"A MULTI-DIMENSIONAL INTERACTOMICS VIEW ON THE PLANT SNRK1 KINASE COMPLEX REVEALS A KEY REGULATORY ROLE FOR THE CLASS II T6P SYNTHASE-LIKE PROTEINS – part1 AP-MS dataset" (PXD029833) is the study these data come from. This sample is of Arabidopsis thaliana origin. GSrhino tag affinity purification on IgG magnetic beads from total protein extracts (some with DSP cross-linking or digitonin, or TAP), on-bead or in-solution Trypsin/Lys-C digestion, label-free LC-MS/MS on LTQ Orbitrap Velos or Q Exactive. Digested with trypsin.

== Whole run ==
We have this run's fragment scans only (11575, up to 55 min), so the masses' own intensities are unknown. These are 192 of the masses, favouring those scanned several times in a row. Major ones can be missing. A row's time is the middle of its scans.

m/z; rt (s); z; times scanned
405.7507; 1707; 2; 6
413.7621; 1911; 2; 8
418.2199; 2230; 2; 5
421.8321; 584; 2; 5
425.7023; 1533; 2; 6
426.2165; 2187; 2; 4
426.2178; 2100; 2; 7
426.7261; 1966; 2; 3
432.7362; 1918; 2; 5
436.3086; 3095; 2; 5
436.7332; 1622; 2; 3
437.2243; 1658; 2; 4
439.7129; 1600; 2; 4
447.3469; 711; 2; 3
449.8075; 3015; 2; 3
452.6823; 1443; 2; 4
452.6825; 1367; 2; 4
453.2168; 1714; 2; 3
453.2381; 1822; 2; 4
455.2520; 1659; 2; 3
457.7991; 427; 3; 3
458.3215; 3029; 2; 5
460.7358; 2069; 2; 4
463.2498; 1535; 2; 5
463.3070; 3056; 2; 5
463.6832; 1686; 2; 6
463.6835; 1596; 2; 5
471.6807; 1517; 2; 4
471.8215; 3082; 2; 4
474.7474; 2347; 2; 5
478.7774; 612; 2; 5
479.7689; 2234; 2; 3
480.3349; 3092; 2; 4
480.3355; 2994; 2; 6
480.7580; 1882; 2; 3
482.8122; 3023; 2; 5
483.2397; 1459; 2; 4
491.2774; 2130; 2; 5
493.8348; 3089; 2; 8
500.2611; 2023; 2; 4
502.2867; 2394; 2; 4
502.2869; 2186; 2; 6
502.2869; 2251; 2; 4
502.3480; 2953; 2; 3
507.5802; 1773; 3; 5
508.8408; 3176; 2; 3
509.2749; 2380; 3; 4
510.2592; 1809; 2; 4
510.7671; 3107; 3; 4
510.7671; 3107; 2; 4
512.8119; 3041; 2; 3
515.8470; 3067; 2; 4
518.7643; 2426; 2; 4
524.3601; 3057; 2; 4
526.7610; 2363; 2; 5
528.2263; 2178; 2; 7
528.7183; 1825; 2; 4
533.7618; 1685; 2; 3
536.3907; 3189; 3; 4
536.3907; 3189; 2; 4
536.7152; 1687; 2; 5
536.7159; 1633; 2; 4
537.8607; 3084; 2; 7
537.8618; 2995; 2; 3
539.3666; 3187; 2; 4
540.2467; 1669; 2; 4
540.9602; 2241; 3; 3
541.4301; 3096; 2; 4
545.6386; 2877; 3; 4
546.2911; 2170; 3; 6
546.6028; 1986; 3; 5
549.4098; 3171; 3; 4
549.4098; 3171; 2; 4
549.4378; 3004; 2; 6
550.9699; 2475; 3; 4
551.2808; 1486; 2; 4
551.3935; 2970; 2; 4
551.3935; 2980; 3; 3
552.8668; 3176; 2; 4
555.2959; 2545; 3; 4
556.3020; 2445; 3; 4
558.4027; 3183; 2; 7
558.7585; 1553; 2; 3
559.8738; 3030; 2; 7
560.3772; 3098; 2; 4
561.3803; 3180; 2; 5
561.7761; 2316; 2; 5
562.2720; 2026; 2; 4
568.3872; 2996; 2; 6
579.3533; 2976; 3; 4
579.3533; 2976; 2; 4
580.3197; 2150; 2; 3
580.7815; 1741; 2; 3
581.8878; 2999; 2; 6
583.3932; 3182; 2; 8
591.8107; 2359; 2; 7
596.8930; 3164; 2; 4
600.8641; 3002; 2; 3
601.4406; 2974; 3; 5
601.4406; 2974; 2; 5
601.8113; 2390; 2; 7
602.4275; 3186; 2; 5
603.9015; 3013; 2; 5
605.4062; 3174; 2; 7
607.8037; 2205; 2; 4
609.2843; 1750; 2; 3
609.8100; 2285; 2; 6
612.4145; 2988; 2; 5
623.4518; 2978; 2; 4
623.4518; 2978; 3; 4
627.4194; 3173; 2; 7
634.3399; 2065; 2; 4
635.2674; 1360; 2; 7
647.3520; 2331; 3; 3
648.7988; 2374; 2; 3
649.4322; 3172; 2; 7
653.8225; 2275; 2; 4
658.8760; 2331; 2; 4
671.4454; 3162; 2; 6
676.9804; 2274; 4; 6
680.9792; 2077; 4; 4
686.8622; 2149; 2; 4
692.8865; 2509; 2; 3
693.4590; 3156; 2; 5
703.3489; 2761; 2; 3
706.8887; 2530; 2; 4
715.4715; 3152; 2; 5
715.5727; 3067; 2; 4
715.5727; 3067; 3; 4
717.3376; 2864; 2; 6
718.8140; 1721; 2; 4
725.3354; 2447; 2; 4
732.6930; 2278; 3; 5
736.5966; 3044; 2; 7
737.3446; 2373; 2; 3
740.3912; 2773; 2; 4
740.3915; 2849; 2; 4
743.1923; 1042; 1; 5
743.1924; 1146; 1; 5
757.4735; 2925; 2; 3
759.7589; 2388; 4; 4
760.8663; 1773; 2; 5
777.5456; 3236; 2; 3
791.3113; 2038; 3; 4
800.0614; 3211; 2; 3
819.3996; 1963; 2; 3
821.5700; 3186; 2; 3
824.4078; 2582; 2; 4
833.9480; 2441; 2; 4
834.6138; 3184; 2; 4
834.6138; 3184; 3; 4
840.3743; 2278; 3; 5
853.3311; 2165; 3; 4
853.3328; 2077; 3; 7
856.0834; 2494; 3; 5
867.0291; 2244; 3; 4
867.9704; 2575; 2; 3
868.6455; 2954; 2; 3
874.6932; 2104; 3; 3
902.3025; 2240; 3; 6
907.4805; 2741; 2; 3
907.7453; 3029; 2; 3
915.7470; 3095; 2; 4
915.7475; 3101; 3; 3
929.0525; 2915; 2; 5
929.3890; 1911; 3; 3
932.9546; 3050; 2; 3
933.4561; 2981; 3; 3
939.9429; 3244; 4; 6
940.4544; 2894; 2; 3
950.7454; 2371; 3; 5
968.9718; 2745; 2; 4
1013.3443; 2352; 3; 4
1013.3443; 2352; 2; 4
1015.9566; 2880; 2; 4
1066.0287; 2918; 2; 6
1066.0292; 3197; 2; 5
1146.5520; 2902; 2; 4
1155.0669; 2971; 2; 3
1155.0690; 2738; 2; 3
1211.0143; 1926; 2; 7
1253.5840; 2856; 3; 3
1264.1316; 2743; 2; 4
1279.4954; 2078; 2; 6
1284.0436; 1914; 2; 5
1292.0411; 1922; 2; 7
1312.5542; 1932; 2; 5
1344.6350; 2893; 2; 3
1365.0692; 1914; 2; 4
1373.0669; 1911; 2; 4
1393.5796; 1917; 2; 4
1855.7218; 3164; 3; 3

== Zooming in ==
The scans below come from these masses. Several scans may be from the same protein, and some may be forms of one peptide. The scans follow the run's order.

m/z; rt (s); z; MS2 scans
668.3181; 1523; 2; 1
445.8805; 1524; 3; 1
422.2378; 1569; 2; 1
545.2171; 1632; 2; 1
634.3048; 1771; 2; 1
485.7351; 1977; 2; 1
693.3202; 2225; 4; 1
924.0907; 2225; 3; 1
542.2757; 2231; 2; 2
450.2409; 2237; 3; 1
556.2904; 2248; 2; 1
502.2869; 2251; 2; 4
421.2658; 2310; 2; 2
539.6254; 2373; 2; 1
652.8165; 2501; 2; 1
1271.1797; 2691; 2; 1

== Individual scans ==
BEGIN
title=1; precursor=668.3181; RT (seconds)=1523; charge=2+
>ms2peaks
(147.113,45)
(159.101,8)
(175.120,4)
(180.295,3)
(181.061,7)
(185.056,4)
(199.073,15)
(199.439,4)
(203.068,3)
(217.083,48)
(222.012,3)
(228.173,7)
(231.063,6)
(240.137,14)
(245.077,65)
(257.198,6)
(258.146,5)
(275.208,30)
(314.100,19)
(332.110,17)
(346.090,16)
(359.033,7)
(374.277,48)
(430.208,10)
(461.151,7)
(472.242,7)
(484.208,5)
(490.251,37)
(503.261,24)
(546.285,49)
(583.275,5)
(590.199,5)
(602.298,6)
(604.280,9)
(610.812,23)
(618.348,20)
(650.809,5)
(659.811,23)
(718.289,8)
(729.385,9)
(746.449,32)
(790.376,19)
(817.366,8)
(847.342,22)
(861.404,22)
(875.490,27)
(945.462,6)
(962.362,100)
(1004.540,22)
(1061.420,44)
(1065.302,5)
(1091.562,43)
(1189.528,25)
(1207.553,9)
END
Rank 1: DESEEKEDVKK 99%
Peak annotations:
| m/z | ion |
|---|---|
| 147.113 | y1 |
| 275.208 | y2 |
| 374.277 | y3 |
| 618.348 | y5 |
| 746.449 | y6 |
| 875.490 | y7 |
| 1004.540 | y8 |
| 1091.562 | y9 |
| 546.285 | y9++ |
| 610.812 | y10++ |
| 245.077 | b2 |
| 332.110 | b3 |
| 461.151 | b4 |
| 590.199 | b5 |
| 718.289 | b6 |
| 847.342 | b7 |
| 962.362 | b8 |
| 1061.420 | b9 |
| 1189.528 | b10 |
| 257.198 | y2-H2O |
| 602.298 | y10-NH3++ |
| 314.100 | b3-H2O |
| 217.083 | a2 |
| 659.811 | precursor-NH3++ |
| 228.173 | int. VK |
| 240.137 | int. EK-H2O |
| 258.146 | int. EK |
| 472.242 | int. KEDV |

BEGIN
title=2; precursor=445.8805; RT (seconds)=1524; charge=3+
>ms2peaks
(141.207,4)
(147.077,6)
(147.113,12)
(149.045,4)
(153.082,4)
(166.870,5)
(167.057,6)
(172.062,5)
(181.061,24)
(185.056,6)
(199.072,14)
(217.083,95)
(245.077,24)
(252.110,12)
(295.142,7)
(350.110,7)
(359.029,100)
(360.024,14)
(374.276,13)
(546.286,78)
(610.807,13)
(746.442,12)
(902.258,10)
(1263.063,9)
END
Same neutral mass as scan 1, at another charge and at about the same time. Recurring here: that scan's b2, y1, y3, y6, y9++ and y10++.
Rank 1: DESEEKEDVKK 99%
Peak annotations:
| m/z | ion |
|---|---|
| 147.113 | y1 |
| 374.276 | y3 |
| 746.442 | y6 |
| 546.286 | y9++ |
| 610.807 | y10++ |
| 245.077 | b2 |
| 217.083 | a2 |

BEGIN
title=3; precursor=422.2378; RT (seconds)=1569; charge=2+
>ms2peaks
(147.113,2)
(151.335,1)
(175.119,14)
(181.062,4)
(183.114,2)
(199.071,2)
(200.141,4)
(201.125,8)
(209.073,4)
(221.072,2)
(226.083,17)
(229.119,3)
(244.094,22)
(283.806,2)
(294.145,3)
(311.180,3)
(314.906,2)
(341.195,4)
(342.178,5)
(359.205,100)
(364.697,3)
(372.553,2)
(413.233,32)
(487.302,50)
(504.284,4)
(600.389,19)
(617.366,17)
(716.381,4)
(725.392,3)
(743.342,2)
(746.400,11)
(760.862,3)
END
Rank 1: ENIKPSR 75%; other 25%
Peak annotations:
| m/z | ion |
|---|---|
| 175.119 | y1 |
| 359.205 | y3 |
| 487.302 | y4 |
| 600.389 | y5 |
| 244.094 | b2 |
| 341.195 | y3-H2O |
| 342.178 | y3-NH3 |
| 226.083 | b2-H2O |
| 413.233 | precursor-H2O++ |

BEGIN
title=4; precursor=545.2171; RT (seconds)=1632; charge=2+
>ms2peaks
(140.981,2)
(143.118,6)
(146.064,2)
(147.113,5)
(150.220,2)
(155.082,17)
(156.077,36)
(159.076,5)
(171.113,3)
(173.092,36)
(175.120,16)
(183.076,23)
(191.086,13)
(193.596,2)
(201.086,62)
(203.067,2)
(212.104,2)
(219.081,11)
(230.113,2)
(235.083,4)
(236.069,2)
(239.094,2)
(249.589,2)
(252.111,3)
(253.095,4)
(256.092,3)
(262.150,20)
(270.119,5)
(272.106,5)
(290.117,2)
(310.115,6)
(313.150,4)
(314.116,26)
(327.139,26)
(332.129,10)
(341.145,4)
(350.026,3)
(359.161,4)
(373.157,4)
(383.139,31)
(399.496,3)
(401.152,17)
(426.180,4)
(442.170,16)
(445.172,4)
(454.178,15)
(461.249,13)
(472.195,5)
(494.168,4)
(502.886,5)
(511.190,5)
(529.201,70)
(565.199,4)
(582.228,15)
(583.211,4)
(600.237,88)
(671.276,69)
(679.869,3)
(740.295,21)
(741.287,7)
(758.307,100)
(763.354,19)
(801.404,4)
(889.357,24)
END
Rank 1: EAMSAASDGNH 99%
Peak annotations:
| m/z | ion |
|---|---|
| 156.077 | y1 |
| 270.119 | y2 |
| 327.139 | y3 |
| 442.170 | y4 |
| 529.201 | y5 |
| 600.237 | y6 |
| 671.276 | y7 |
| 758.307 | y8 |
| 889.357 | y9 |
| 445.172 | y9++ |
| 201.086 | b2 |
| 332.129 | b3 |
| 252.111 | y2-H2O |
| 253.095 | y2-NH3 |
| 310.115 | y3-NH3 |
| 511.190 | y5-H2O |
| 582.228 | y6-H2O |
| 583.211 | y6-NH3 |
| 740.295 | y8-H2O |
| 741.287 | y8-NH3 |
| 183.076 | b2-H2O |
| 314.116 | b3-H2O |
| 401.152 | b4-H2O |
| 472.195 | b5-H2O |
| 173.092 | a2 |
| 159.076 | int. SA |
| 191.086 | int. MS-CO |
| 203.067 | int. SD |
| 212.104 | int. SAA-H2O |
| 219.081 | int. MS |
| 230.113 | int. SAA |
| 272.106 | int. AMS-H2O |
| 290.117 | int. AMS |

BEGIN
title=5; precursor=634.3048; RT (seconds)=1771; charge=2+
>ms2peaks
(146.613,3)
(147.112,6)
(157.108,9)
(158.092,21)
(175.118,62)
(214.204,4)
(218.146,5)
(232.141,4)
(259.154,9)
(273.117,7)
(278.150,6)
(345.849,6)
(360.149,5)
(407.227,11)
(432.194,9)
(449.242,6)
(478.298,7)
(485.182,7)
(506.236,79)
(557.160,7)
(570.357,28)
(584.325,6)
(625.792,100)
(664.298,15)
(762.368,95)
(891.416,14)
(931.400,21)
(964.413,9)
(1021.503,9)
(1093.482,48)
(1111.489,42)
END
Rank 1: RFSDASVQSDR 99%
Peak annotations:
| m/z | ion |
|---|---|
| 175.118 | y1 |
| 762.368 | y7 |
| 964.413 | y9 |
| 1111.489 | y10 |
| 506.236 | b4 |
| 664.298 | b6 |
| 891.416 | b8 |
| 1093.482 | b10 |
| 157.108 | y1-H2O |
| 158.092 | y1-NH3 |
| 273.117 | y2-NH3 |
| 360.149 | y3-NH3 |
| 625.792 | precursor-NH3++ |

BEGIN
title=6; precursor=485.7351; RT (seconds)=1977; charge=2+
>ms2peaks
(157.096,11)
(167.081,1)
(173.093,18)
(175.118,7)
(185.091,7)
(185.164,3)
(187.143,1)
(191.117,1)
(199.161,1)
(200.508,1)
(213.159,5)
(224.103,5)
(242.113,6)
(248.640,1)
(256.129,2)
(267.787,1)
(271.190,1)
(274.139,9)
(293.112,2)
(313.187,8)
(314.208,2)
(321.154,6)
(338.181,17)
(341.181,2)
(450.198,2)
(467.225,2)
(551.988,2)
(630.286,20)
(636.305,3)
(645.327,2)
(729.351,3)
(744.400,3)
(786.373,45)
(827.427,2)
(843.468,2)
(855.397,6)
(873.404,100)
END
Rank 1: PSGVYEYR 99%
Peak annotations:
| m/z | ion |
|---|---|
| 175.118 | y1 |
| 338.181 | y2 |
| 467.225 | y3 |
| 630.286 | y4 |
| 729.351 | y5 |
| 786.373 | y6 |
| 873.404 | y7 |
| 185.091 | b2 |
| 242.113 | b3 |
| 341.181 | b4 |
| 321.154 | y2-NH3 |
| 450.198 | y3-NH3 |
| 855.397 | y7-H2O |
| 167.081 | b2-H2O |
| 224.103 | b3-H2O |
| 157.096 | a2 |
| 313.187 | a4 |
| 293.112 | int. YE |

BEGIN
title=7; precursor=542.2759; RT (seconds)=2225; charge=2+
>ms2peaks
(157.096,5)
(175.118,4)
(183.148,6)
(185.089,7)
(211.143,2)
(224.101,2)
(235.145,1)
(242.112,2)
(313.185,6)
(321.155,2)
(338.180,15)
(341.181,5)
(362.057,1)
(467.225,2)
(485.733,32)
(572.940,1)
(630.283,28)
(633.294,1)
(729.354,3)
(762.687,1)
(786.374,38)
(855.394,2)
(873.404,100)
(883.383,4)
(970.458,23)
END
Against scan 6, the neutral mass is about 113.08 Da heavier. Shared peaks include scan 6's y1, y2, y3, y4, y5, y6 and y7.
Rank 1: LPSGVYEYR 99%
Peak annotations:
| m/z | ion |
|---|---|
| 175.118 | y1 |
| 338.180 | y2 |
| 467.225 | y3 |
| 630.283 | y4 |
| 729.354 | y5 |
| 786.374 | y6 |
| 873.404 | y7 |
| 970.458 | y8 |
| 485.733 | y8++ |
| 211.143 | b2 |
| 321.155 | y2-NH3 |
| 855.394 | y7-H2O |
| 183.148 | a2 |
| 157.096 | int. GV |
| 224.101 | int. PSG-H2O |
| 242.112 | int. PSG |
| 341.181 | int. PSGV |

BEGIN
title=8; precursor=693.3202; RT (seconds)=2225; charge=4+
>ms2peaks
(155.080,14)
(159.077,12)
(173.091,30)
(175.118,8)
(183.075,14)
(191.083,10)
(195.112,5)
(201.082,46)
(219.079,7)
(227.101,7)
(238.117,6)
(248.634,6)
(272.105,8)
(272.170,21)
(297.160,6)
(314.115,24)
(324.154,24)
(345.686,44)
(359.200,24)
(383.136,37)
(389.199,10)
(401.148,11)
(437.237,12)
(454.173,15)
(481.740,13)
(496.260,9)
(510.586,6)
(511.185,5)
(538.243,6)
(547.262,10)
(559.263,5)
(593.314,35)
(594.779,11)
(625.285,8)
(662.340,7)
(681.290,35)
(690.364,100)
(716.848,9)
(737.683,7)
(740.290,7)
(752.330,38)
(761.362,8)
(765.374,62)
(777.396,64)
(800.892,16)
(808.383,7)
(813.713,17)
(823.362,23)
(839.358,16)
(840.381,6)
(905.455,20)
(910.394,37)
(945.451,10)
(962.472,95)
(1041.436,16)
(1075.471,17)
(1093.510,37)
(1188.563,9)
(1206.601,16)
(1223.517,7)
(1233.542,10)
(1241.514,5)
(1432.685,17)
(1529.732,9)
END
Rank 1: EAMSAASDGNHVAPPELMGQSPPHSPR 99%
Peak annotations:
| m/z | ion |
|---|---|
| 175.118 | y1 |
| 272.170 | y2 |
| 359.200 | y3 |
| 496.260 | y4 |
| 248.634 | y4++ |
| 593.314 | y5 |
| 297.160 | y5++ |
| 690.364 | y6 |
| 345.686 | y6++ |
| 777.396 | y7 |
| 389.199 | y7++ |
| 905.455 | y8 |
| 962.472 | y9 |
| 481.740 | y9++ |
| 1093.510 | y10 |
| 547.262 | y10++ |
| 1206.601 | y11 |
| 1432.685 | y13 |
| 716.848 | y13++ |
| 1529.732 | y14 |
| 765.374 | y14++ |
| 510.586 | y14+++ |
| 800.892 | y15++ |
| 813.713 | y24+++ |
| 201.082 | b2 |
| 1241.514 | b13 |
| 945.451 | y9-NH3 |
| 183.075 | b2-H2O |
| 314.115 | b3-H2O |
| 401.148 | b4-H2O |
| 1223.517 | b13-H2O |
| 173.091 | a2 |
| 159.077 | int. SA |
| 191.083 | int. MS-CO |
| 195.112 | int. PP |
| 219.079 | int. MS |
| 227.101 | int. PE |
| 324.154 | int. PPE |
| 437.237 | int. PPEL |

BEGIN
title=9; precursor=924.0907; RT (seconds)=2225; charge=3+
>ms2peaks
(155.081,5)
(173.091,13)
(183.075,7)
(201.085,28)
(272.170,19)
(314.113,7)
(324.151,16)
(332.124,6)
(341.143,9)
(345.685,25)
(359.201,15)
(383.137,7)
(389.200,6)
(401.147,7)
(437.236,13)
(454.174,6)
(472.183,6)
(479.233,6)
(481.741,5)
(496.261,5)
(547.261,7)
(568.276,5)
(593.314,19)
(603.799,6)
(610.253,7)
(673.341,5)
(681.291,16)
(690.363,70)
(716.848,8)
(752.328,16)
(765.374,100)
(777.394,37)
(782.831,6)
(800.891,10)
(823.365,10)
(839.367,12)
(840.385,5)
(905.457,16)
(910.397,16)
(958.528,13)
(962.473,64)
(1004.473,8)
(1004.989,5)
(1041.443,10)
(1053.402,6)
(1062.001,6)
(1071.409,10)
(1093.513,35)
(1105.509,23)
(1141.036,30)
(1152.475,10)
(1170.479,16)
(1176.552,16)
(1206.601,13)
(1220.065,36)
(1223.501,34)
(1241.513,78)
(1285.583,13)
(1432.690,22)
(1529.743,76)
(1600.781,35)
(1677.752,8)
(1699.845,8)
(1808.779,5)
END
Same neutral mass as scan 8, in a different charge state and at about the same time. Shared peaks include scan 8's y10, y10++, y11, y13, y13++, y14, y14++ and y15++.
Rank 1: EAMSAASDGNHVAPPELMGQSPPHSPR 99%
Peak annotations:
| m/z | ion |
|---|---|
| 272.170 | y2 |
| 359.201 | y3 |
| 496.261 | y4 |
| 593.314 | y5 |
| 690.363 | y6 |
| 345.685 | y6++ |
| 777.394 | y7 |
| 389.200 | y7++ |
| 905.457 | y8 |
| 962.473 | y9 |
| 481.741 | y9++ |
| 1093.513 | y10 |
| 547.261 | y10++ |
| 1206.601 | y11 |
| 603.799 | y11++ |
| 1432.690 | y13 |
| 716.848 | y13++ |
| 1529.743 | y14 |
| 765.374 | y14++ |
| 1600.781 | y15 |
| 800.891 | y15++ |
| 1699.845 | y16 |
| 1062.001 | y20++ |
| 1105.509 | y21++ |
| 1141.036 | y22++ |
| 1176.552 | y23++ |
| 1220.065 | y24++ |
| 1285.583 | y25++ |
| 201.085 | b2 |
| 332.124 | b3 |
| 1071.409 | b11 |
| 1170.479 | b12 |
| 1241.513 | b13 |
| 782.831 | b16++ |
| 1677.752 | b17 |
| 839.367 | b17++ |
| 1808.779 | b18 |
| 479.233 | y4-NH3 |
| 673.341 | y6-NH3 |
| 183.075 | b2-H2O |
| 314.113 | b3-H2O |
| 401.147 | b4-H2O |
| 472.183 | b5-H2O |
| 1053.402 | b11-H2O |
| 1152.475 | b12-H2O |
| 1223.501 | b13-H2O |
| 173.091 | a2 |
| 324.151 | int. PPE |
| 437.236 | int. PPEL |
| 568.276 | int. PPELM |

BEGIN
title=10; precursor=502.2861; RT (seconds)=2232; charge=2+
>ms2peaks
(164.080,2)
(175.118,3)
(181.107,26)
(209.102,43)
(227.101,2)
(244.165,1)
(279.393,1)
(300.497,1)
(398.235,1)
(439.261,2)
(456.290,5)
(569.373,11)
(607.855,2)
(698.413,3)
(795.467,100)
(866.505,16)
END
Rank 1: HAPELPLAR 99%
Peak annotations:
| m/z | ion |
|---|---|
| 175.118 | y1 |
| 456.290 | y4 |
| 569.373 | y5 |
| 698.413 | y6 |
| 795.467 | y7 |
| 398.235 | y7++ |
| 866.505 | y8 |
| 209.102 | b2 |
| 439.261 | y4-NH3 |
| 181.107 | a2 |
| 227.101 | int. PE |

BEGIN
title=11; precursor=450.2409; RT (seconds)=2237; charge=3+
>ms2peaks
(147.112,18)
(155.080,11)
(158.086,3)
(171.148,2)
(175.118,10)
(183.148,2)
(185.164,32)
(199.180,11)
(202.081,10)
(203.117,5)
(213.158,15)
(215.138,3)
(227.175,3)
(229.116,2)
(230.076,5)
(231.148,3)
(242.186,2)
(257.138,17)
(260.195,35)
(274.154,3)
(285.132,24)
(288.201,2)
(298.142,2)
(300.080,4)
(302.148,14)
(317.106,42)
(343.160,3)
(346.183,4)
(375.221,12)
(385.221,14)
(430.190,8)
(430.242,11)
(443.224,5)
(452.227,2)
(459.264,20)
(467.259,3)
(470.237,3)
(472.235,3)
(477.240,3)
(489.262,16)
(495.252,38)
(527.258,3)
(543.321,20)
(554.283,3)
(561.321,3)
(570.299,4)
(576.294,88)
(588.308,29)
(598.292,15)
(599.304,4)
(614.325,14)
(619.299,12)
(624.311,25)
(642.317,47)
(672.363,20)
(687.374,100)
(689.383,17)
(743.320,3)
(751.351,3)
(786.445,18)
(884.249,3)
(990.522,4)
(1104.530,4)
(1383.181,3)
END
Rank 1: ETKPGFLSNDLK 99%
Peak annotations:
| m/z | ion |
|---|---|
| 147.112 | y1 |
| 260.195 | y2 |
| 375.221 | y3 |
| 489.262 | y4 |
| 576.294 | y5 |
| 689.383 | y6 |
| 990.522 | y9 |
| 257.138 | b5++ |
| 242.186 | y2-H2O |
| 472.235 | y4-NH3 |
| 495.252 | b5-H2O |
| 642.317 | b6-H2O |
| 302.148 | int. PGF |
| 317.106 | int. SND |
| 343.160 | int. NDL |
| 430.190 | int. LSND |
| 430.242 | int. KPGF |

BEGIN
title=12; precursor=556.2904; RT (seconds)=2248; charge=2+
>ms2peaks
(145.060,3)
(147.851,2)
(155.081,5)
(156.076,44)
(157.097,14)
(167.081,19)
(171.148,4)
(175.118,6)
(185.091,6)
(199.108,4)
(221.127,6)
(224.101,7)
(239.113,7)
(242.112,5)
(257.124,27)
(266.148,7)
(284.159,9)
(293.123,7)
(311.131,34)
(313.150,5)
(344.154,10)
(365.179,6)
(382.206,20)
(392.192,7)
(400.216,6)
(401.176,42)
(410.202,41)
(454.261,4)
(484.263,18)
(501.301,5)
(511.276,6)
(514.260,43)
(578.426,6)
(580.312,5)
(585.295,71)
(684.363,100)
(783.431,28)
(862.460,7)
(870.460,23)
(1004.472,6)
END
Rank 1: SGPSVVALGSTH 99%
Peak annotations:
| m/z | ion |
|---|---|
| 156.076 | y1 |
| 257.124 | y2 |
| 344.154 | y3 |
| 401.176 | y4 |
| 514.260 | y5 |
| 585.295 | y6 |
| 684.363 | y7 |
| 783.431 | y8 |
| 870.460 | y9 |
| 484.263 | y10++ |
| 145.060 | b2 |
| 242.112 | b3 |
| 239.113 | y2-H2O |
| 224.101 | b3-H2O |
| 311.131 | b4-H2O |
| 410.202 | b5-H2O |
| 155.081 | int. GP |
| 157.097 | int. PS-CO |
| 167.081 | int. PS-H2O |
| 185.091 | int. PS |
| 266.148 | int. PSV-H2O |
| 284.159 | int. PSV |
| 454.261 | int. PSVVA |

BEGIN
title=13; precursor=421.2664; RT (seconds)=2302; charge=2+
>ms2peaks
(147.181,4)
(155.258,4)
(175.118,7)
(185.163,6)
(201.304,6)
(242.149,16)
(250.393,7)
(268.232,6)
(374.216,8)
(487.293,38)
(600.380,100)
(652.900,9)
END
Rank 1: LQLLAQR 75%; other 25%
Peak annotations:
| m/z | ion |
|---|---|
| 175.118 | y1 |
| 374.216 | y3 |
| 487.293 | y4 |
| 600.380 | y5 |
| 242.149 | b2 |

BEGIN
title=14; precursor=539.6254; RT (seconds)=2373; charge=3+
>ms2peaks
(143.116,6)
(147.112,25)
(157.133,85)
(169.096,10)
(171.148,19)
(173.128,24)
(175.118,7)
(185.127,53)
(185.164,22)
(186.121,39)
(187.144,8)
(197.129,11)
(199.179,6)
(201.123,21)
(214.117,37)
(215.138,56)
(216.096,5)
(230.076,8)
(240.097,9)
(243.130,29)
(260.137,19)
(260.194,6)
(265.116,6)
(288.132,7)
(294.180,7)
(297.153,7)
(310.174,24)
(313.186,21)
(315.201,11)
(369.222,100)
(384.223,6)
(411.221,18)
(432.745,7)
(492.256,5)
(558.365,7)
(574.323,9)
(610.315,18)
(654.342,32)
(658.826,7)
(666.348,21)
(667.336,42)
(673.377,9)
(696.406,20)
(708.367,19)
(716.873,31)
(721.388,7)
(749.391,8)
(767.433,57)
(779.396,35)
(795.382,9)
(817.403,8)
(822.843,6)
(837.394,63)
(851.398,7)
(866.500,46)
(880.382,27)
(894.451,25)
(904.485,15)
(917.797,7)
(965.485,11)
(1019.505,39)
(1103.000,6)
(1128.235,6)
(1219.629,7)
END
Rank 1: ALVNTVDHLGSVTYK 99%
Peak annotations:
| m/z | ion |
|---|---|
| 147.112 | y1 |
| 310.174 | y2 |
| 411.221 | y3 |
| 654.342 | y6 |
| 767.433 | y7 |
| 384.223 | y7++ |
| 904.485 | y8 |
| 1019.505 | y9 |
| 1219.629 | y11 |
| 610.315 | y11++ |
| 667.336 | y12++ |
| 716.873 | y13++ |
| 185.127 | b2 |
| 658.826 | y12-NH3++ |
| 708.367 | y13-NH3++ |
| 157.133 | a2 |

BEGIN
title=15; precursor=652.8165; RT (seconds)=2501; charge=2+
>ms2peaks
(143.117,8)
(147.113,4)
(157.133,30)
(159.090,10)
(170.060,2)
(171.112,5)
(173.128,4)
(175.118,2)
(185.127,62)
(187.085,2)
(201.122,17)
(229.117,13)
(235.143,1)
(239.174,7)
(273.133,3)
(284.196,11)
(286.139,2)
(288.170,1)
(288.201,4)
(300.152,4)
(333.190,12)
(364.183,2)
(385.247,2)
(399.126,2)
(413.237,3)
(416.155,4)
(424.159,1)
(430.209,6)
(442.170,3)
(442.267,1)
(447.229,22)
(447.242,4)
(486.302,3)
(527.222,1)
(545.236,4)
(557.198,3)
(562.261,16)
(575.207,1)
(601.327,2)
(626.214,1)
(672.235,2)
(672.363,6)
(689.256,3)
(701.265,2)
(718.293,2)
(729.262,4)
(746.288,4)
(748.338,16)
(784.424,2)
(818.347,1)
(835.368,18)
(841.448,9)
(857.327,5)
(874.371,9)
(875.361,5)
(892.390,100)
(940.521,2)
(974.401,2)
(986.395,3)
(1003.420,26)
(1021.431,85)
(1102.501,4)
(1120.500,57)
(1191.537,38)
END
Rank 1: IAVEGSWDNWK 99%
Peak annotations:
| m/z | ion |
|---|---|
| 147.113 | y1 |
| 333.190 | y2 |
| 447.229 | y3 |
| 562.261 | y4 |
| 748.338 | y5 |
| 835.368 | y6 |
| 892.390 | y7 |
| 1021.431 | y8 |
| 1120.500 | y9 |
| 1191.537 | y10 |
| 185.127 | b2 |
| 284.196 | b3 |
| 413.237 | b4 |
| 430.209 | y3-NH3 |
| 545.236 | y4-NH3 |
| 818.347 | y6-NH3 |
| 874.371 | y7-H2O |
| 875.361 | y7-NH3 |
| 1003.420 | y8-H2O |
| 157.133 | a2 |
| 143.117 | int. AV-CO |
| 171.112 | int. AV |
| 201.122 | int. VE-CO |
| 229.117 | int. VE |
| 286.139 | int. VEG |
| 300.152 | int. AVE |
| 416.155 | int. WDN |
| 159.090 | imm(W) |

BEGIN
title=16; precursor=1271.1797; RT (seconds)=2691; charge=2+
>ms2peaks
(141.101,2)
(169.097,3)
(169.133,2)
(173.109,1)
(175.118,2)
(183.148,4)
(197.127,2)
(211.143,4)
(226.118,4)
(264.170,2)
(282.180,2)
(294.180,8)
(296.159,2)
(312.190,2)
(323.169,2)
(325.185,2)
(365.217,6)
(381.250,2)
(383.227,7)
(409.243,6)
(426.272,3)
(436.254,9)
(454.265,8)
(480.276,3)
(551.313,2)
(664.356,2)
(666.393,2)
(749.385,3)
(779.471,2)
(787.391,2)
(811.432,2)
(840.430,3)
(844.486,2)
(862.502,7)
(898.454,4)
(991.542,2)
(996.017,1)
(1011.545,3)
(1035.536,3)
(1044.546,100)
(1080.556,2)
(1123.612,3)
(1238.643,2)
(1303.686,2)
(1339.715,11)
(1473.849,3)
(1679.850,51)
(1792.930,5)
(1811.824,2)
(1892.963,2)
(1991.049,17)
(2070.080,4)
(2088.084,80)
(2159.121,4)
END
Rank 1: APITAPPTLPQDTNLLSFSLSTTR 99%
Peak annotations:
| m/z | ion |
|---|---|
| 175.118 | y1 |
| 664.356 | y6 |
| 811.432 | y7 |
| 898.454 | y8 |
| 1011.545 | y9 |
| 1339.715 | y12 |
| 1679.850 | y15 |
| 840.430 | y15++ |
| 1792.930 | y16 |
| 1991.049 | y18 |
| 996.017 | y18++ |
| 2088.084 | y19 |
| 1044.546 | y19++ |
| 2159.121 | y20 |
| 169.097 | b2 |
| 282.180 | b3 |
| 383.227 | b4 |
| 454.265 | b5 |
| 551.313 | b6 |
| 862.502 | b9 |
| 1303.686 | b13 |
| 2070.080 | y19-H2O |
| 1035.536 | y19-H2O++ |
| 264.170 | b3-H2O |
| 365.217 | b4-H2O |
| 436.254 | b5-H2O |
| 844.486 | b9-H2O |
| 141.101 | a2 |
| 426.272 | a5 |
| 183.148 | int. PI-CO |
| 211.143 | int. PI |
| 226.118 | int. PQ |
| 294.180 | int. PIT-H2O |
| 296.159 | int. PPT |
| 312.190 | int. PIT |
| 409.243 | int. PPTL |
| 480.276 | int. PITAP |

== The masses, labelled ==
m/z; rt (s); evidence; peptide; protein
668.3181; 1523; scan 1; DESEEKEDVKK; Proline-rich spliceosome-associated (PSP) family protein (A0A1P8B4Y6)
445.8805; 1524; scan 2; DESEEKEDVKK; Proline-rich spliceosome-associated (PSP) family protein (A0A1P8B4Y6)
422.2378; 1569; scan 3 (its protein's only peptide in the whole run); ENIKPSR (uncertain); At3g15590, if the peptide is right (rests on one peptide)
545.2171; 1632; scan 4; EAMSAASDGNH; KINB2
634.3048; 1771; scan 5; RFSDASVQSDR; HSP70-2
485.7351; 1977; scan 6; PSGVYEYR; KINB2
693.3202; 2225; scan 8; EAMSAASDGNHVAPPELMGQSPPHSPR; KINB2
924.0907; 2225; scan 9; EAMSAASDGNHVAPPELMGQSPPHSPR; KINB2
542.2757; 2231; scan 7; LPSGVYEYR; KINB2
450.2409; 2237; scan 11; ETKPGFLSNDLK; Proline-rich spliceosome-associated (PSP) family protein (A0A1P8B4Y6)
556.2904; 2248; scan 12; SGPSVVALGSTH; KINB2
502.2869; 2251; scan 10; HAPELPLAR; KINB2
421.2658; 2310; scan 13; LQLLAQR (uncertain); -
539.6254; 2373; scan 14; ALVNTVDHLGSVTYK; ABIL3 (or a close relative)
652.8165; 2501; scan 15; IAVEGSWDNWK; KINB2
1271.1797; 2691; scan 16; APITAPPTLPQDTNLLSFSLSTTR; DCP5

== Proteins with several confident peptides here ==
- Scans 1, 2 and 11: 2 peptides of Proline-rich spliceosome-associated (PSP) family protein (At4g21660, A0A1P8B4Y6). These scans cover residues 120-130 and 400-411 of its 678 residues.
- Scans 4, 6, 7, 8, 9, 10, 12 and 15: 7 peptides of SNF1-related protein kinase regulatory subunit beta-2 (KINB2, Q9SCY5). These scans cover residues 29-55, 115-125, 143-151, 160-168 and 261-272 of its 289 residues.